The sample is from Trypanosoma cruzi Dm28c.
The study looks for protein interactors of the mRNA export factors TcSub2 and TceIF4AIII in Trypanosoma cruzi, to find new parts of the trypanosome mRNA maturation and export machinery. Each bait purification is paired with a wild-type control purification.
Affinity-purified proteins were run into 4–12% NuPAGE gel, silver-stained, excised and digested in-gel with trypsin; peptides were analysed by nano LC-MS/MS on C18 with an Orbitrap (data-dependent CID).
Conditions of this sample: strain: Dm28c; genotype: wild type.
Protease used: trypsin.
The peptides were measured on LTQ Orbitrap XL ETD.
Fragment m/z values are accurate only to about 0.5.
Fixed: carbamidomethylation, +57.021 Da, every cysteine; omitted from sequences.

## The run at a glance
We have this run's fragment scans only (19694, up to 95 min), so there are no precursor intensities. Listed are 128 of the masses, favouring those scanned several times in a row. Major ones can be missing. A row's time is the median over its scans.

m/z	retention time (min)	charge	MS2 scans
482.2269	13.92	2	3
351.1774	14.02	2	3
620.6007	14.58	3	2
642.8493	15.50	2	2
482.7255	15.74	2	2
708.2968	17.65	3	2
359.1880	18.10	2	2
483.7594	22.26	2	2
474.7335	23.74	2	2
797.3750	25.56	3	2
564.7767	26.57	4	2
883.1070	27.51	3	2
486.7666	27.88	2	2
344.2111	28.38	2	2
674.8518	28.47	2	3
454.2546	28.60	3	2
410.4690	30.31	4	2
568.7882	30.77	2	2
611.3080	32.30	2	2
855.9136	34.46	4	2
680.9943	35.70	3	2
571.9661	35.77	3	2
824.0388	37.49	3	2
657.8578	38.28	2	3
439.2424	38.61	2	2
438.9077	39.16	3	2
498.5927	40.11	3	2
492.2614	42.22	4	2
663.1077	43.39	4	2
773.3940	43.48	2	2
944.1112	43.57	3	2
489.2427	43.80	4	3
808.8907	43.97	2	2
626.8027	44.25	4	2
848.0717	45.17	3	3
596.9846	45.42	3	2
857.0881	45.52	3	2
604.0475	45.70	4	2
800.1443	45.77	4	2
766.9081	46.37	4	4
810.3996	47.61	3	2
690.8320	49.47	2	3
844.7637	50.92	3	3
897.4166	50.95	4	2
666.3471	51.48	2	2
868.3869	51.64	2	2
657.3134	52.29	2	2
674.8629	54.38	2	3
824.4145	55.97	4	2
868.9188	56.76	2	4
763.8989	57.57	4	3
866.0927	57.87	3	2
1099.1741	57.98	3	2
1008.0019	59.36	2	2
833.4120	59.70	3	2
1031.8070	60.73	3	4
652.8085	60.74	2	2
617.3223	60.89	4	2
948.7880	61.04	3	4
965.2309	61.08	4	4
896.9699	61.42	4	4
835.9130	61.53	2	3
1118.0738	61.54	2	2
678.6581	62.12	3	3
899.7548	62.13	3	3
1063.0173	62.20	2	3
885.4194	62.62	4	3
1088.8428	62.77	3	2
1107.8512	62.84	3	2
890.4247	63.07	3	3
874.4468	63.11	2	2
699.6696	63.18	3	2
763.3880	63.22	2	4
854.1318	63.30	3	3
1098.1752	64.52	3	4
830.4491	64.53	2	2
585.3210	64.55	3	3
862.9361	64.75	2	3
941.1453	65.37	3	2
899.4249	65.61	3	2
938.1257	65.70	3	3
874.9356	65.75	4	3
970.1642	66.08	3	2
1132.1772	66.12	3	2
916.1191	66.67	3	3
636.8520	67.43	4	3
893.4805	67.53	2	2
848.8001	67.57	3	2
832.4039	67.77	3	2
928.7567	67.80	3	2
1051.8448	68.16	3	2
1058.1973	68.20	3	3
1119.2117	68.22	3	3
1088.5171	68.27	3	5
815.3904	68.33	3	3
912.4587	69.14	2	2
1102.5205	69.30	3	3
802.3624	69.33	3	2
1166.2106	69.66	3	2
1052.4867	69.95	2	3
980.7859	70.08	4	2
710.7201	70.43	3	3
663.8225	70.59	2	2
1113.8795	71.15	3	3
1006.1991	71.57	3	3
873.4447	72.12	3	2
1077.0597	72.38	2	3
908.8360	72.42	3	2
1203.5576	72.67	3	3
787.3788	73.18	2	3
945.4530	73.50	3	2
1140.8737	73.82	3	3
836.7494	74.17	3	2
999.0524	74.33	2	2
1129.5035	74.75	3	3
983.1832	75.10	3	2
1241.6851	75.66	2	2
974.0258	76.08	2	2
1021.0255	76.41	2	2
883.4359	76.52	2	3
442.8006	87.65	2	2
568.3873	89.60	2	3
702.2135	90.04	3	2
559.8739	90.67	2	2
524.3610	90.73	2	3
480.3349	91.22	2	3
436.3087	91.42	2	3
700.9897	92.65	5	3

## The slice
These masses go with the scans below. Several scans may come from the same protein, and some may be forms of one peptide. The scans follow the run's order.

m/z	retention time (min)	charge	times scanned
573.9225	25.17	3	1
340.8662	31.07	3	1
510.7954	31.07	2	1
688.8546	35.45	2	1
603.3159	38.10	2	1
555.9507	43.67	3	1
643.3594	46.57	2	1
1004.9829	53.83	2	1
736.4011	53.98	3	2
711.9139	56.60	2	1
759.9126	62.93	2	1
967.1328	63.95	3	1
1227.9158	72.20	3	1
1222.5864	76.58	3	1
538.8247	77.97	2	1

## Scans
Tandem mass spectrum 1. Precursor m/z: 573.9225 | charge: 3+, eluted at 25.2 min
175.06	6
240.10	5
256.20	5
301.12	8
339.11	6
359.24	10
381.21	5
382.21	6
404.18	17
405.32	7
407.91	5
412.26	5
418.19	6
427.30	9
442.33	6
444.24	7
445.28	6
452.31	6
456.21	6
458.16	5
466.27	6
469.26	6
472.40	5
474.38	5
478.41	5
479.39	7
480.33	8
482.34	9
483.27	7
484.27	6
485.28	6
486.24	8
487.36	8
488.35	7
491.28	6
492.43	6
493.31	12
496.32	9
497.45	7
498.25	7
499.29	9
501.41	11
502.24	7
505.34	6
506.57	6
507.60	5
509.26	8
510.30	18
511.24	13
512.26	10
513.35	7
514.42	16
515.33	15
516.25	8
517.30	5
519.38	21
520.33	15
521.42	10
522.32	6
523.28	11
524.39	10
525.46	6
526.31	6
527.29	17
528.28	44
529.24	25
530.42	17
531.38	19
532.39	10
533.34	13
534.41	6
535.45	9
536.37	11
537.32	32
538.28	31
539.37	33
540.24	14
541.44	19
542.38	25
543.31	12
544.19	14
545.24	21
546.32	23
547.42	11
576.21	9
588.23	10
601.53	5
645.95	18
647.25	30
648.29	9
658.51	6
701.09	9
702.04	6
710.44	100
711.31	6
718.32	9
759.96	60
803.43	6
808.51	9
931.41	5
Peptide matches:
1. NSVEDDRDAAAGDTQR (99%)
Source protein: Present in the outer mitochondrial membrane proteome 37 (C4B63_56g64, A0A2V2V0B6)
Annotated peaks: y1 +R (175.06); y3 +TQ (404.18); y4 +D (519.38); y5 +G (576.21); y6 +A (647.25); y7 +A (718.32); y11++ (588.23); y12++ +D (645.95); y13++ +E (710.44); y14++ +V (759.96); y15++ +S (803.43); b3 +NSV (301.12); b5 +ED (545.24); b8 +DRD (931.41); b10++ +AA (537.32); b5-H2O (527.29); b10-H2O++ or b5-NH3 (528.28); y6 isotope (648.29)

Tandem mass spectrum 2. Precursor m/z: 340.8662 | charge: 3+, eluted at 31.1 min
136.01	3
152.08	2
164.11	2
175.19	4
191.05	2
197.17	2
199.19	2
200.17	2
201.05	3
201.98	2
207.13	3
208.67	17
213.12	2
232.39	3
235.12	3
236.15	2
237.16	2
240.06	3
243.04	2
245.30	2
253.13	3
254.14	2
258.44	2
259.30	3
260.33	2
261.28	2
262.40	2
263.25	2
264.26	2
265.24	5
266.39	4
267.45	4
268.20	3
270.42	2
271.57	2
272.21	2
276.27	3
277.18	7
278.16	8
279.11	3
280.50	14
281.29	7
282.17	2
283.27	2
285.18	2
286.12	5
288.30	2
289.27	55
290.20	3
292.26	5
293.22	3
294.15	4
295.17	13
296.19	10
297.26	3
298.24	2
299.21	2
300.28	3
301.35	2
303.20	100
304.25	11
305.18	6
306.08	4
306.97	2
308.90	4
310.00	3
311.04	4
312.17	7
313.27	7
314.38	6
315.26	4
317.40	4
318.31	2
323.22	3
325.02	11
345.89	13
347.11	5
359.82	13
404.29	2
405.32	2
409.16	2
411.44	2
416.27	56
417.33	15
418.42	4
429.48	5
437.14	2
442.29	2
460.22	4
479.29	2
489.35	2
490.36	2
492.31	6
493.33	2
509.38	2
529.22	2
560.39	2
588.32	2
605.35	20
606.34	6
Peptide matches:
1. YKEALLQR (99%)
Source protein: Uncharacterized protein (TCDM_06828, V5AVS0)
Annotated peaks: y1 +R (175.19); y2 +Q (303.20); y3 +L (416.27); y3++ (208.67); b4 (492.31); b5 +L (605.35); b6++ +L (359.82); y3 isotope (417.33); b4 isotope (493.33); b5 isotope (606.34)

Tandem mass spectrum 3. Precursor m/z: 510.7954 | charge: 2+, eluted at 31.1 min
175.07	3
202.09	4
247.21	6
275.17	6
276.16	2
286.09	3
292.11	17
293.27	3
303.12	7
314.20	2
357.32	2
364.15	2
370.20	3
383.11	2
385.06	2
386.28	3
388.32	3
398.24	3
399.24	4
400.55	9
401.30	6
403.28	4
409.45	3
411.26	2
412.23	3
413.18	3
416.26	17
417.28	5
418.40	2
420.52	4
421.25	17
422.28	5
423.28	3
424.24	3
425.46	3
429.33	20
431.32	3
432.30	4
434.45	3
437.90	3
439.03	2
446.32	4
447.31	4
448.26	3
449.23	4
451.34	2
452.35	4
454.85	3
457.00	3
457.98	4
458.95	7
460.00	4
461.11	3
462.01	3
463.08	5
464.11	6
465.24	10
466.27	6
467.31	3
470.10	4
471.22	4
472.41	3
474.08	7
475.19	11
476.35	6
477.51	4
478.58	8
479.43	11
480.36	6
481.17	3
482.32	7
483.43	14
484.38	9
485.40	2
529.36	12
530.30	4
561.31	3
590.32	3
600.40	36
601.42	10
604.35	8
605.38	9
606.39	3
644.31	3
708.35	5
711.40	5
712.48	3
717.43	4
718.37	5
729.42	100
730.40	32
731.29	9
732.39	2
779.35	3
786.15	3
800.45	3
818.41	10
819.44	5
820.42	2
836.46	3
Same neutral mass as scan 2, in a different charge state and at about the same time. Shared peaks include that scan's b5, y1 and y3.
Peptide matches:
1. YKEALLQR (99%)
Source protein: Uncharacterized protein (TCDM_06828, V5AVS0)
Annotated peaks: y1 +R (175.07); y3 +LQ (416.26); y4 +L (529.36); y5 +A (600.40); y6 +E (729.42); y7++ +K (429.33); b2 +YK (292.11); b3 +E (421.25); b5 +AL (605.38); b6 +L (718.37); y3-H2O (398.24); y3-NH3 (399.24); y6-H2O (711.40); b2-NH3 (275.17); b3-H2O (403.28); b4-NH3 (475.19); y3 isotope (417.28); b3 isotope (422.28); y4 isotope (530.30); y5 isotope (601.42); b5 isotope (606.39); y6 isotope (730.40)

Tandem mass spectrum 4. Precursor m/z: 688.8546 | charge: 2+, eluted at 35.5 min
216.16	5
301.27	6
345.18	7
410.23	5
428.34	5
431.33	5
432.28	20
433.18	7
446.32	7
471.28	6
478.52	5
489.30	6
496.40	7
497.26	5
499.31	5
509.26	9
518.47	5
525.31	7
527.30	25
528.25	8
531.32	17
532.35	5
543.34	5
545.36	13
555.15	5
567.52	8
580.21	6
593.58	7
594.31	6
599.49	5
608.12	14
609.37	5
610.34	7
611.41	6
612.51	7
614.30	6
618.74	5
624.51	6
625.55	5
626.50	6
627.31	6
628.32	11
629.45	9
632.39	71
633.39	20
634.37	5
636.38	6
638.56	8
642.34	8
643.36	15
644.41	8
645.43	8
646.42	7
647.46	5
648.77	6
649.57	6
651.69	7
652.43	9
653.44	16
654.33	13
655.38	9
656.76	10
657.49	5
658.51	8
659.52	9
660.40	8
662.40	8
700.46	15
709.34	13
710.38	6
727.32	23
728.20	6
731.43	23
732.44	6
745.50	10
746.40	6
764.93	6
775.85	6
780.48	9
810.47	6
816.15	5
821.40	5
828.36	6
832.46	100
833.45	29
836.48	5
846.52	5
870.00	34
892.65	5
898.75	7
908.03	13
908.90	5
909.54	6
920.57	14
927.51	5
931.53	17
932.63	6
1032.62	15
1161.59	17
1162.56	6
Peptide matches:
1. SQETVTVTVQER (99%)
Source protein: Present in the outer mitochondrial membrane proteome 37 (C4B63_56g64, A0A2V2V0B6)
Annotated peaks: y3 +QER (432.28); y4 +V (531.32); y5 +T (632.39); y6 +V (731.43); y7 +T (832.46); y8 +V (931.53); y9 +T (1032.62); y10 +E (1161.59); y11++ +Q (645.43); b2 +SQ (216.16); b3 +E (345.18); b4 +T (446.32); b5 +V (545.36); b7 +TV (745.50); b8 +T (846.52); b5-H2O (527.30); b6-H2O (628.32); b7-H2O (727.32); b8-H2O (828.36); b9-H2O (927.51); y3 isotope (433.18); y4 isotope (532.35); y5 isotope (633.39); b7-H2O isotope (728.20); y6 isotope (732.44); b7 isotope (746.40); y7 isotope (833.45); y8 isotope (932.63); y10 isotope (1162.56)

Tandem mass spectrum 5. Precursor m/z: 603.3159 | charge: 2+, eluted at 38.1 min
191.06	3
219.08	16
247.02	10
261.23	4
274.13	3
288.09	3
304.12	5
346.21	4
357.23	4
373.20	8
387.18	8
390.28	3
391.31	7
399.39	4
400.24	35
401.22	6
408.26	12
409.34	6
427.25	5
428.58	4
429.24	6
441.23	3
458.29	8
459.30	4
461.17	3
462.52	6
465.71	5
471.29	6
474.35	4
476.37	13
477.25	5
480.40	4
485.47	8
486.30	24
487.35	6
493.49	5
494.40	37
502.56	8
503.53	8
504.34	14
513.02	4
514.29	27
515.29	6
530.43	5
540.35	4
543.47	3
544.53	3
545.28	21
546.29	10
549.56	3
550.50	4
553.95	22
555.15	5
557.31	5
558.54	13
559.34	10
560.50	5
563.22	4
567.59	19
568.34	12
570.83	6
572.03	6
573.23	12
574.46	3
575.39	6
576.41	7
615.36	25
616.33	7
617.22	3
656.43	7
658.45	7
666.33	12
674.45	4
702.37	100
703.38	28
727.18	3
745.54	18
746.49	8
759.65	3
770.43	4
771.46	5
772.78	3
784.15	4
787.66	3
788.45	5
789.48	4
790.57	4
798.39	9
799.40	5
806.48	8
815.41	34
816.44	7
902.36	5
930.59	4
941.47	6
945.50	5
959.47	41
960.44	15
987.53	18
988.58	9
Peptide matches:
1. VFGSISTNPQR (99%)
Source protein: PTBP1-like RNA recognition motif 2 domain-containing protein (C3747_55g103, A0A2V2WTR9)
Annotated peaks: y3 +PQR (400.24); y4 +N (514.29); y5 +T (615.36); y6 +S (702.37); y7 +I (815.41); y7++ (408.26); y9 +GS (959.47); y10++ +F (553.95); b2 +VF (247.02); b3 +G (304.12); b4 +S (391.31); b5 +I (504.34); b8 +STN (806.48); y7-NH3 (798.39); y9-H2O (941.47); b4-H2O (373.20); b5-H2O (486.30); b6-H2O (573.23); b7-H2O (674.45); b8-H2O (788.45); a2 (219.08); y3 isotope (401.22); b5-H2O isotope (487.35); y4 isotope (515.29); y5 isotope (616.33); y6 isotope (703.38); y7-NH3 isotope (799.40); y7 isotope (816.44); y9 isotope (960.44)

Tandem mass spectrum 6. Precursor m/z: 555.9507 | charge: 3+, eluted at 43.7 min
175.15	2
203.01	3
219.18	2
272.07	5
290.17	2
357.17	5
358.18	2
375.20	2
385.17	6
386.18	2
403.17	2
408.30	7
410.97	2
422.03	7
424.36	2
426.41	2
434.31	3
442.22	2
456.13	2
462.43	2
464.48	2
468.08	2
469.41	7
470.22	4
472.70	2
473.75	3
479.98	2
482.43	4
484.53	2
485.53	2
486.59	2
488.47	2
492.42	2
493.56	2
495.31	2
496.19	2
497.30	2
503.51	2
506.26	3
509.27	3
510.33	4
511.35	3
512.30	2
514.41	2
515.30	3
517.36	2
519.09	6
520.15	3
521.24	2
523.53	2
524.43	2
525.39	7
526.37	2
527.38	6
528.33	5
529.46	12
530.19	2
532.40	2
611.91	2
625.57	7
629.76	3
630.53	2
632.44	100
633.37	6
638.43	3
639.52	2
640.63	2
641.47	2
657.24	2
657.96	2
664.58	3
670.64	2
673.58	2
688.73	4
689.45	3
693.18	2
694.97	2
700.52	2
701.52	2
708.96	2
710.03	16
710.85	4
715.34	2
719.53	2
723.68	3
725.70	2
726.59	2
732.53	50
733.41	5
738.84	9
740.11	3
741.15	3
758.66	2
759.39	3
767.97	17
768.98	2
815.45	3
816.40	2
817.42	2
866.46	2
Peptide matches:
1. MASIPEADNVVQHVR (99%)
Source protein: PTBP1-like RNA recognition motif 2 domain-containing protein (C3747_55g103, A0A2V2WTR9)
Annotated peaks: y5 (638.43); y11++ (632.44); y13++ +SI (732.53); y14++ +A (767.97); b2 +MA (203.01); b4 +SI (403.17); b8 (815.45); b8 isotope (816.40)

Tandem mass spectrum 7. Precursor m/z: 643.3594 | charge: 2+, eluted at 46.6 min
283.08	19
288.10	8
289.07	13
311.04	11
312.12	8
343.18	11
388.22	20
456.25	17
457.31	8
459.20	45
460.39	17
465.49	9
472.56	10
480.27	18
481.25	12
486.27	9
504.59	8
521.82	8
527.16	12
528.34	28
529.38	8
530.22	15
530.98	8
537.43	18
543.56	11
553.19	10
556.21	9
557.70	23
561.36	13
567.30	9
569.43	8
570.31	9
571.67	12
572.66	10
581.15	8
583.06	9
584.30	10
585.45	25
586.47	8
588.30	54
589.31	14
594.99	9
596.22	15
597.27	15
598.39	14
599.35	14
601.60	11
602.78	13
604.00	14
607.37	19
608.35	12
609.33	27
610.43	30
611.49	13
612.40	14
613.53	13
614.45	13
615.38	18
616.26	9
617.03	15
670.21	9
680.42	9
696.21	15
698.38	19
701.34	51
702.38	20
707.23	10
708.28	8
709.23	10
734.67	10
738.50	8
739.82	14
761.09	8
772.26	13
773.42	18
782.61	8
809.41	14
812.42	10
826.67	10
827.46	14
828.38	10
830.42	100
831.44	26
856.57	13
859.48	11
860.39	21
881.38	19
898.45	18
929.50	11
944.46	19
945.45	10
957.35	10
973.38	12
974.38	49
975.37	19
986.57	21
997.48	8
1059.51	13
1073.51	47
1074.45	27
Peptide matches:
1. VLSGVELEAVNR (99%)
Source protein: Hsc70-interacting protein (TCDM_02981, V5BUJ8)
Annotated peaks: y2 +NR (289.07); y3 +V (388.22); y4 +A (459.20); y5 +E (588.30); y6 +L (701.34); y7 +E (830.42); y8 +V (929.50); y9 +G (986.57); y10 +S (1073.51); b5 (456.25); b7 +EL (698.38); b8 +E (827.46); b9 +A (898.45); b10 +V (997.48); y5-H2O (570.31); y7-H2O (812.42); b6-H2O (567.30); b7-H2O (680.42); b8-H2O (809.41); y4 isotope (460.39); y5 isotope (589.31); y6 isotope (702.38); y7 isotope (831.44); y10 isotope (1074.45)

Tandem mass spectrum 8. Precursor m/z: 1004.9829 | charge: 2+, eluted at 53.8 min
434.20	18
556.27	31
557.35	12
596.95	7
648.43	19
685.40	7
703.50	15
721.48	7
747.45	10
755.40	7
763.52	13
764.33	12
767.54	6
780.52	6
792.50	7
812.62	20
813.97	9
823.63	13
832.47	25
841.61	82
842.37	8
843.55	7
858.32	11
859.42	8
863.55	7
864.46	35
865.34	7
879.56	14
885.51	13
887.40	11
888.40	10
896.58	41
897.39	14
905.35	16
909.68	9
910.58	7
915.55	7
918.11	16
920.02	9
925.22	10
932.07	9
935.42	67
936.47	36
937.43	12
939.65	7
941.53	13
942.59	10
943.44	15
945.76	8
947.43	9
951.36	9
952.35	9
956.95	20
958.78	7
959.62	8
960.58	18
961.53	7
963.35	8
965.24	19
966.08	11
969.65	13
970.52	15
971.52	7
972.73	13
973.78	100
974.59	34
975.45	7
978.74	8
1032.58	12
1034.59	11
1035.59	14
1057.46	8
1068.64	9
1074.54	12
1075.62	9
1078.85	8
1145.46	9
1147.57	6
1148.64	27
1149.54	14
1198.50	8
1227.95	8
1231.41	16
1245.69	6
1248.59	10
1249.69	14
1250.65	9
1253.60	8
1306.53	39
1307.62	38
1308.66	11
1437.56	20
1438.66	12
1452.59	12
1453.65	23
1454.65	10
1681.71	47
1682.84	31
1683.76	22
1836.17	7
Peptide matches:
1. AQQPFMGTNVATDTLCVR (99%)
Source protein: PTBP1-like RNA recognition motif 2 domain-containing protein (C3747_55g103, A0A2V2WTR9)
Annotated peaks: y3 +CVR (434.20); y5 +TL (648.43); y6 +D (763.52); y7 +T (864.46); y8 +A (935.42); y9 +V (1034.59); y10 +N (1148.64); y11 +T (1249.69); y12 +G (1306.53); y13 +M (1437.56); y15 +PF (1681.71); y15++ (841.61); y16++ +Q (905.35); y17++ +Q (969.65); b6 (703.50); b10 (1074.54); b11 +A (1145.46); y16-H2O++ (896.58); b6-H2O (685.40); b10-NH3 (1057.46); y7 isotope (865.34); y8 isotope (936.47); b10 isotope (1075.62); y10 isotope (1149.54); y11 isotope (1250.65); y12 isotope (1307.62); y13 isotope (1438.66); y15 isotope (1682.84)

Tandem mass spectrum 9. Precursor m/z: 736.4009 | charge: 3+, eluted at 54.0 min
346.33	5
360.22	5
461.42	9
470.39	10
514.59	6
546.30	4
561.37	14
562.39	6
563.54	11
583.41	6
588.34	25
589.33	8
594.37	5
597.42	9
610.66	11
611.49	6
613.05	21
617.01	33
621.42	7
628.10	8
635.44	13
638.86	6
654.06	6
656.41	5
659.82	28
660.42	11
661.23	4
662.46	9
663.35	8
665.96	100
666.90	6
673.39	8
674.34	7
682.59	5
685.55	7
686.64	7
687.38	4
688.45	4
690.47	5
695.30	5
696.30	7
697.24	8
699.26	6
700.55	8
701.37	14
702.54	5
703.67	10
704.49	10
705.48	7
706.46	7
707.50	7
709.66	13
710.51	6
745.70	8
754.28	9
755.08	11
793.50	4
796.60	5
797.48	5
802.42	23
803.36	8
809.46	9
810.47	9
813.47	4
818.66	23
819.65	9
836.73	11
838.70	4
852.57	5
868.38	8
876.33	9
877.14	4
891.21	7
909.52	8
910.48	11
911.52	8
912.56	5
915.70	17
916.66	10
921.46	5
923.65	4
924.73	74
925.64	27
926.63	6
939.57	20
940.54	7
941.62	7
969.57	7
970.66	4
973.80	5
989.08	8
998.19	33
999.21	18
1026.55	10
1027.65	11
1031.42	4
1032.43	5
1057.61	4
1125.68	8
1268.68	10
Peptide matches:
1. VIFPDKPMNLLHTLPAGSEK (99%)
Source protein: Uncharacterized protein (TCDM_06828, V5AVS0)
Annotated peaks: y6 (588.34); y7 +L (701.37); y8 +T (802.42); y9 +H (939.57); y9++ (470.39); y11++ +LL (583.41); y15++ (818.66); y16++ +D (876.33); y17++ +P (924.73); y17+++ (617.01); y18++ +F (998.19); y18+++ (665.96); b3 +VIF (360.22); b6 +PDK (700.55); b11 (1268.68); y9-H2O (921.46); b8-H2O (910.48); b12++ or y19+++ (703.67); b13++ or y14++ (754.28); y6 isotope (589.33); y7 isotope (702.54); y8 isotope (803.36); y9 isotope (940.54)

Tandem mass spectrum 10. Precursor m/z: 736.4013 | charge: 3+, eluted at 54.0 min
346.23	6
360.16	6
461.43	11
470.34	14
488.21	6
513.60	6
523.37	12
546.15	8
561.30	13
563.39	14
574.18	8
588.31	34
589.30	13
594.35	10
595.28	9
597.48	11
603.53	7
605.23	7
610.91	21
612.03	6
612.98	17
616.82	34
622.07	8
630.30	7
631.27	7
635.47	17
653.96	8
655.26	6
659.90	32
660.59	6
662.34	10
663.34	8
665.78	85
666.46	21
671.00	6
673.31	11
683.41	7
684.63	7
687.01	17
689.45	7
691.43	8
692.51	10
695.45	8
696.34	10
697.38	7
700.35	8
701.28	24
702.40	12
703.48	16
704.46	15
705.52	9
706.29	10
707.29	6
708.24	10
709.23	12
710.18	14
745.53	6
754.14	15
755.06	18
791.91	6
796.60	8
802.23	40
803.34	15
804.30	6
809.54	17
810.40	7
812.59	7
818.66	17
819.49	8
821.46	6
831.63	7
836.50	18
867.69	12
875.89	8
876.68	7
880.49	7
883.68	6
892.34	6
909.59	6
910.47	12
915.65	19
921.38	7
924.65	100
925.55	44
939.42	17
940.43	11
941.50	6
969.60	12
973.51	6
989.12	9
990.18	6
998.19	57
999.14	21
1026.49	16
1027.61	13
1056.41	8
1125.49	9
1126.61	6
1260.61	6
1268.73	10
Same precursor as scan 9 and at about the same time. The peaks in common include scan 9's y9, y9++, y15++, y16++, y17++, y17+++, y18++ and y18+++.
Peptide matches:
1. VIFPDKPMNLLHTLPAGSEK (99%)
Source protein: Uncharacterized protein (TCDM_06828, V5AVS0)
Annotated peaks: y6 (588.31); y7 +L (701.28); y8 +T (802.23); y9 +H (939.42); y9++ (470.34); y13++ (706.29); y15++ +KP (818.66); y15+++ (546.15); y16++ +D (875.89); y17++ +P (924.65); y17+++ (616.82); y18++ +F (998.19); y18+++ (665.78); b3 +VIF (360.16); b6 +PDK (700.35); b11 (1268.73); y9-H2O (921.38); b8-H2O (910.47); b12++ or y19+++ (703.48); b13++ or y14++ (754.14); y6 isotope (589.30); y7 isotope (702.40); y8 isotope (803.34); y9 isotope (940.43)

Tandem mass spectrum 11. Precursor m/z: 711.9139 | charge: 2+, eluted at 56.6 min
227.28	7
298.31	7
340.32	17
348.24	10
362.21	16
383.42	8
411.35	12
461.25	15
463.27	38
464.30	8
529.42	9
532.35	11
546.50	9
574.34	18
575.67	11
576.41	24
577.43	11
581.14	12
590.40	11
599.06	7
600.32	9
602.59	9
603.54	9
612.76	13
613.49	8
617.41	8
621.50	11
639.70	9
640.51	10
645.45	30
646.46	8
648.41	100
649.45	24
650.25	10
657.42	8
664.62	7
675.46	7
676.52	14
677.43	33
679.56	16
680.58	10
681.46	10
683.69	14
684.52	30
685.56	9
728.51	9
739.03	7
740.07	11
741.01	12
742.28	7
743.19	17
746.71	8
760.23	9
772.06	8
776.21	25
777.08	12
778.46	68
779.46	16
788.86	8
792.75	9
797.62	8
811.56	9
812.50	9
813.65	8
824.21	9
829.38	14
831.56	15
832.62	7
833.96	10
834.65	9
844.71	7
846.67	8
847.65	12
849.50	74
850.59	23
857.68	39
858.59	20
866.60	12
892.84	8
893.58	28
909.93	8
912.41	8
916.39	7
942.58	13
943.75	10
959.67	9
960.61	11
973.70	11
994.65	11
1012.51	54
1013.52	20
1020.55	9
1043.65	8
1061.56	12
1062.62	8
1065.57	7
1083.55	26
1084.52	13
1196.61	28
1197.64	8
Peptide matches:
1. LLLAYATTLTNTK (99%)
Source protein: Present in the outer mitochondrial membrane proteome 37 (C4B63_56g64, A0A2V2V0B6)
Annotated peaks: y3 +NTK (362.21); y4 +T (463.27); y5 +L (576.41); y6 +T (677.43); y7 +T (778.46); y8 +A (849.50); y9 +Y (1012.51); y10 +A (1083.55); y11 +L (1196.61); y11++ (599.06); b2 +LL (227.28); b3 +L (340.32); b4 +A (411.35); b5 +Y (574.34); b6 +A (645.45); b9 +TTL (960.61); b10 +T (1061.56); y10-H2O (1065.57); b7-H2O (728.51); b9-H2O (942.58); b10-H2O (1043.65); a4 (383.42); a6 (617.41); y4 isotope (464.30); y5 isotope (577.43); b6 isotope (646.46); y7 isotope (779.46); y8 isotope (850.59); y9 isotope (1013.52); b10 isotope (1062.62); y10 isotope (1084.52); y11 isotope (1197.64)

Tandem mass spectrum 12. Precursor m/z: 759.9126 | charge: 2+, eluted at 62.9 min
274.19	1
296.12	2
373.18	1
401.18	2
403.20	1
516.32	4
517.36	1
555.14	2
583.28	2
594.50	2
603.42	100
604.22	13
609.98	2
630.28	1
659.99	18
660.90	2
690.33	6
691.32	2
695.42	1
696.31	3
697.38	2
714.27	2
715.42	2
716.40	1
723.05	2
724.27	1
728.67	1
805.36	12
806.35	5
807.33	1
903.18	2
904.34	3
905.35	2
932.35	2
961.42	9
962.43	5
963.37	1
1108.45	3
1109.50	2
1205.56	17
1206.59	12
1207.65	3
Peptide matches:
1. LSIPFGVDSSIEVR (99%)
Source protein: Present in the outer mitochondrial membrane proteome 37 (C4B63_56g64, A0A2V2V0B6)
Annotated peaks: y4 (516.32); y6 +SS (690.33); y7 +D (805.36); y8 +V (904.34); y9 +G (961.42); y10 +F (1108.45); y11 +P (1205.56); y12++ +I (659.99); b7-H2O (696.31); y5 or y11++ (603.42); y4 isotope (517.36); y6 isotope (691.32); b7-H2O isotope (697.38); y7 isotope (806.35); y8 isotope (905.35); y9 isotope (962.43); y10 isotope (1109.50); y11 isotope (1206.59)

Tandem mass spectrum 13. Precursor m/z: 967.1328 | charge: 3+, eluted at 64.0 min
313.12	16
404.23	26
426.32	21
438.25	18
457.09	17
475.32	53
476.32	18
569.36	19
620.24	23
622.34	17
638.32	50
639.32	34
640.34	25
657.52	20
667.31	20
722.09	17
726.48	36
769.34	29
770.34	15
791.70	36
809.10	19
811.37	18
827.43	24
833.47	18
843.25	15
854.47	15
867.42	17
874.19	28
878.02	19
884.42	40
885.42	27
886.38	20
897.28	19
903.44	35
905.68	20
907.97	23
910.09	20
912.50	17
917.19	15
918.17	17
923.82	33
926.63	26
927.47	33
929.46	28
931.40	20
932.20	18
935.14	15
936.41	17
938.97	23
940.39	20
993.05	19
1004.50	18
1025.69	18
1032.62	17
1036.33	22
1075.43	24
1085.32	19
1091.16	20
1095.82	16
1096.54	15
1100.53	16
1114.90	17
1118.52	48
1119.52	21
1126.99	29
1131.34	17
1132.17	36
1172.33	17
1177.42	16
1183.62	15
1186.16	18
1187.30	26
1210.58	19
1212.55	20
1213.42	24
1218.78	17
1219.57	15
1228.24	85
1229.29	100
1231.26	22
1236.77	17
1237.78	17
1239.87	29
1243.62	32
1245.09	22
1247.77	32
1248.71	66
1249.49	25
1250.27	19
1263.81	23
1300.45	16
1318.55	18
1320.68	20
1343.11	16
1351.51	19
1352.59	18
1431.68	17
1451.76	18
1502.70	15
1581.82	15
Peptide matches:
1. LQIAPSSNPNETVVMAQFSDMYATQR as its M+1 isotope (60%)
2. LQIAPSSNPN[+0.9840]ETVVMAQFSDMYATQR (20%)
3. LQIAPSSN[+0.9840]PNETVVMAQFSDMYATQR (5%)
Source protein: PTBP1-like RNA recognition motif 2 domain-containing protein (C3747_55g103, A0A2V2WTR9)
Annotated peaks, assuming the first: y3 +TQR (404.23); y4 +A (475.32); y5 +Y (638.32); y6 +M (769.34); y7 +D (884.42); y9 +FS (1118.52); y16++ (938.97); b4 (426.32); b8 (811.37); b15 (1581.82); b15++ (791.70); b21++ (1131.34); b22++ +Y (1212.55); y7-NH3 (867.42); y9-H2O (1100.53); y22-H2O++ (1228.24); b10-H2O (1004.50); y4 isotope (476.32); y6 isotope (770.34); y7 isotope (885.42); y9 isotope (1119.52)

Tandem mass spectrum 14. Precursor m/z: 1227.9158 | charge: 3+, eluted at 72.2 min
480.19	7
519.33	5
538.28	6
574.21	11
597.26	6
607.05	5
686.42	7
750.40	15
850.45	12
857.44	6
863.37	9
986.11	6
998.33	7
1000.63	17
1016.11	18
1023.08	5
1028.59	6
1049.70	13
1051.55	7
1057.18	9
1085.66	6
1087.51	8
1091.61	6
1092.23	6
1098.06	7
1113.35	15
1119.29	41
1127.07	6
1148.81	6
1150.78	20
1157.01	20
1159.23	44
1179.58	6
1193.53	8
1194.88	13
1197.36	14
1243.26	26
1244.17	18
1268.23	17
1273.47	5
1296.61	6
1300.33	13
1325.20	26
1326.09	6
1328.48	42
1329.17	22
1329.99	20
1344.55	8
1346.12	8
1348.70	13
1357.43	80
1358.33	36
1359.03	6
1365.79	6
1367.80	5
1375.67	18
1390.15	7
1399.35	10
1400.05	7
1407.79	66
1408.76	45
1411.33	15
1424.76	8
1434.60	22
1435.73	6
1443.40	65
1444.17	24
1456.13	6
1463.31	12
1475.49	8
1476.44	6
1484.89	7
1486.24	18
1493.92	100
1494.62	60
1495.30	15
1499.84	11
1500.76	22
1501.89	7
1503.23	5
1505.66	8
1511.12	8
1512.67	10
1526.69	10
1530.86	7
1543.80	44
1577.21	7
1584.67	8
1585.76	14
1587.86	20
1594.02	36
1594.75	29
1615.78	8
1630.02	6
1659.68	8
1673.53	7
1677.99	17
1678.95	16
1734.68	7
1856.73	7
Peptide matches:
1. VDLPATVTATGGNPAGDDAGGTEDGDDVLHLLFAM[+15.9949]PR (99%)
Source protein: Present in the outer mitochondrial membrane proteome 37 (C4B63_56g64, A0A2V2V0B6)
Annotated peaks: y6 (750.40); y7 +L (863.37); y8 +H (1000.63); y10++ +VL (607.05); y13 +GDD (1499.84); y22++ (1159.23); y24++ +PA (1243.26); y25++ +N (1300.33); y26++ +G (1328.48); y27++ +G (1357.43); y28++ +T (1407.79); y29++ +A (1443.40); y30++ +T (1493.92); y32++ +TV (1594.02); y34++ +PA (1677.99); y34+++ (1119.29); b6 (597.26); b15 (1365.79); b24++ (1092.23); y12-H2O (1424.76); b9-H2O (850.45); b13-H2O (1179.58); b33-H2O++ (1587.86); b15-NH3 or y27-NH3++ (1348.70)

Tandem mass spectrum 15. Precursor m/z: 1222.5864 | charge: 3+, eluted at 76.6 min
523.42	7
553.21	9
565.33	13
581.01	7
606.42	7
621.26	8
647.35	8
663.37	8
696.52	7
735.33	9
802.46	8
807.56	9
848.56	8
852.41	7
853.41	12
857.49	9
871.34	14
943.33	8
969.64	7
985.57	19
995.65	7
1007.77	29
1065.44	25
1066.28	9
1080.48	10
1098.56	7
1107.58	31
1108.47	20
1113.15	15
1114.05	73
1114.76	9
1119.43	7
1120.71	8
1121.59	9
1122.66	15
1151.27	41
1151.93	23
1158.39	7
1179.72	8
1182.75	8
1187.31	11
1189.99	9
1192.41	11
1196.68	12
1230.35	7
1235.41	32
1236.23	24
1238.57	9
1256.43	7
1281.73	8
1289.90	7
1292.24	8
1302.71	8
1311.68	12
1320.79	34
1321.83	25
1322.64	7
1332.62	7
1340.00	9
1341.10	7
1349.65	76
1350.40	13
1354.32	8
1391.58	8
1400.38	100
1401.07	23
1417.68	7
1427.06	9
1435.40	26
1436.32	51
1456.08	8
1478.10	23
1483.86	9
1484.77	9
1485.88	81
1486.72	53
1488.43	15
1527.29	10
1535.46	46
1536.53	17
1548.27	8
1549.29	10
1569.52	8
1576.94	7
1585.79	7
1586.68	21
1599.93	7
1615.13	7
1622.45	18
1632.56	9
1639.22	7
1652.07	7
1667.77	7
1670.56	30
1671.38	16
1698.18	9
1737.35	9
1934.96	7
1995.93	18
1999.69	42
Against scan 14, the neutral mass is about 15.99 Da lighter. Moved by the same mass, divided by the ion's charge: scan 14's y13 to 1483.86, y22++ to 1151.27, y25++ to 1292.24, y26++ to 1320.79, y29++ to 1435.40.
Peptide matches:
1. VDLPATVTATGGNPAGDDAGGTEDGDDVLHLLFAMPR (98%)
Source protein: Present in the outer mitochondrial membrane proteome 37 (C4B63_56g64, A0A2V2V0B6)
Annotated peaks: y5 (621.26); y10 (1196.68); y11 +D (1311.68); y13 +GD (1483.86); y19++ (1007.77); y21++ +DD (1122.66); y22++ +G (1151.27); y25++ +NPA (1292.24); y26++ +G (1320.79); y29++ +ATG (1435.40); y30++ +T (1485.88); y31++ +V (1535.46); y32++ +T (1585.79); b7 (696.52); b10 +TAT (969.64); b25++ (1120.71); b34++ (1632.56); b35++ +M (1698.18); y32-H2O++ (1576.94); b19-H2O++ (853.41); b29-H2O++ (1332.62); b36-H2O++ (1737.35); y20++ or b12-H2O (1065.44); y10-NH3 or b13-H2O (1179.72); y24++ or b27++ (1235.41); y13 isotope (1484.77)

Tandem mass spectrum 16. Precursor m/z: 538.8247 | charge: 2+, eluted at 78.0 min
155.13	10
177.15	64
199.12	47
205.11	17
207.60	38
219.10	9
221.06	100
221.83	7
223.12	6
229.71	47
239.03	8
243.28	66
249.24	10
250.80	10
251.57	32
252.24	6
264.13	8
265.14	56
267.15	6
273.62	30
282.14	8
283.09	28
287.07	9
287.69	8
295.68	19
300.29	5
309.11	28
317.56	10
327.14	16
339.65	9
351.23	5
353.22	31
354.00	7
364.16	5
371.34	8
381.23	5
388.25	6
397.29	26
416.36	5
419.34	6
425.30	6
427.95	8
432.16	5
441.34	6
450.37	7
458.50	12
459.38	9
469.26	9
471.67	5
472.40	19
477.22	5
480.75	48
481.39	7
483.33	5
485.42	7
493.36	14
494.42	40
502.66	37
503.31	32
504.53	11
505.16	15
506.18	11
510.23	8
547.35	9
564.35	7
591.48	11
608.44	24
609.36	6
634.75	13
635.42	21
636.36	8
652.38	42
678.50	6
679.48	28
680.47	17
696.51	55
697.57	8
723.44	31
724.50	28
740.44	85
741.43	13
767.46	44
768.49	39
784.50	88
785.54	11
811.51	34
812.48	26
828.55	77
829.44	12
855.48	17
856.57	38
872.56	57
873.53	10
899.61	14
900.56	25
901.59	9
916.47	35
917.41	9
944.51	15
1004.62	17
Peptide matches: unidentified

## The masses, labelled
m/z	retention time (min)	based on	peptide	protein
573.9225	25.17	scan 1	NSVEDDRDAAAGDTQR	Present in the outer mitochondrial membrane proteome 37 (A0A2V2V0B6)
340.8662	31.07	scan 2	YKEALLQR	Uncharacterized protein (V5AVS0)
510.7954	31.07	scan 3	YKEALLQR	Uncharacterized protein (V5AVS0)
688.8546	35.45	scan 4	SQETVTVTVQER	Present in the outer mitochondrial membrane proteome 37 (A0A2V2V0B6)
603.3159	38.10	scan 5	VFGSISTNPQR	PTBP1-like RNA recognition motif 2 domain-containing protein (A0A2V2WTR9)
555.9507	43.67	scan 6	MASIPEADNVVQHVR	PTBP1-like RNA recognition motif 2 domain-containing protein (A0A2V2WTR9)
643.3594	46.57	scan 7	VLSGVELEAVNR	Hsc70-interacting protein (V5BUJ8)
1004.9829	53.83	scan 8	AQQPFMGTNVATDTLCVR	PTBP1-like RNA recognition motif 2 domain-containing protein (A0A2V2WTR9)
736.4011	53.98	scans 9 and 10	VIFPDKPMNLLHTLPAGSEK	Uncharacterized protein (V5AVS0)
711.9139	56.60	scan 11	LLLAYATTLTNTK	Present in the outer mitochondrial membrane proteome 37 (A0A2V2V0B6)
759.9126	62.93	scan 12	LSIPFGVDSSIEVR	Present in the outer mitochondrial membrane proteome 37 (A0A2V2V0B6)
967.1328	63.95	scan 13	LQIAPSSNPNETVVMAQFSDMYATQR as its M+1 isotope (uncertain)	PTBP1-like RNA recognition motif 2 domain-containing protein (A0A2V2WTR9)
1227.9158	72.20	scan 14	VDLPATVTATGGNPAGDDAGGTEDGDDVLHLLFAM[+15.9949]PR	Present in the outer mitochondrial membrane proteome 37 (A0A2V2V0B6)
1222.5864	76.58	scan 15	VDLPATVTATGGNPAGDDAGGTEDGDDVLHLLFAMPR	Present in the outer mitochondrial membrane proteome 37 (A0A2V2V0B6)
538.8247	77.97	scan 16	unknown	-

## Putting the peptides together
- Scans 1, 4, 11, 12, 14 and 15: 5 peptides of Present in the outer mitochondrial membrane proteome 37 (C4B63_56g64, A0A2V2V0B6). These scans cover residues 43-79, 108-123, 450-463 and 487-511 of its 579 residues.
- Scans 2, 3, 9 and 10: 2 peptides of Uncharacterized protein (TCDM_06828, V5AVS0). These scans cover residues 66-85 and 254-261 of its 272 residues.
- Scans 5, 6, 8 and 13: 4 peptides of PTBP1-like RNA recognition motif 2 domain-containing protein (C3747_55g103, A0A2V2WTR9). These scans cover residues 27-44, 60-96 and 302-316 of its 464 residues.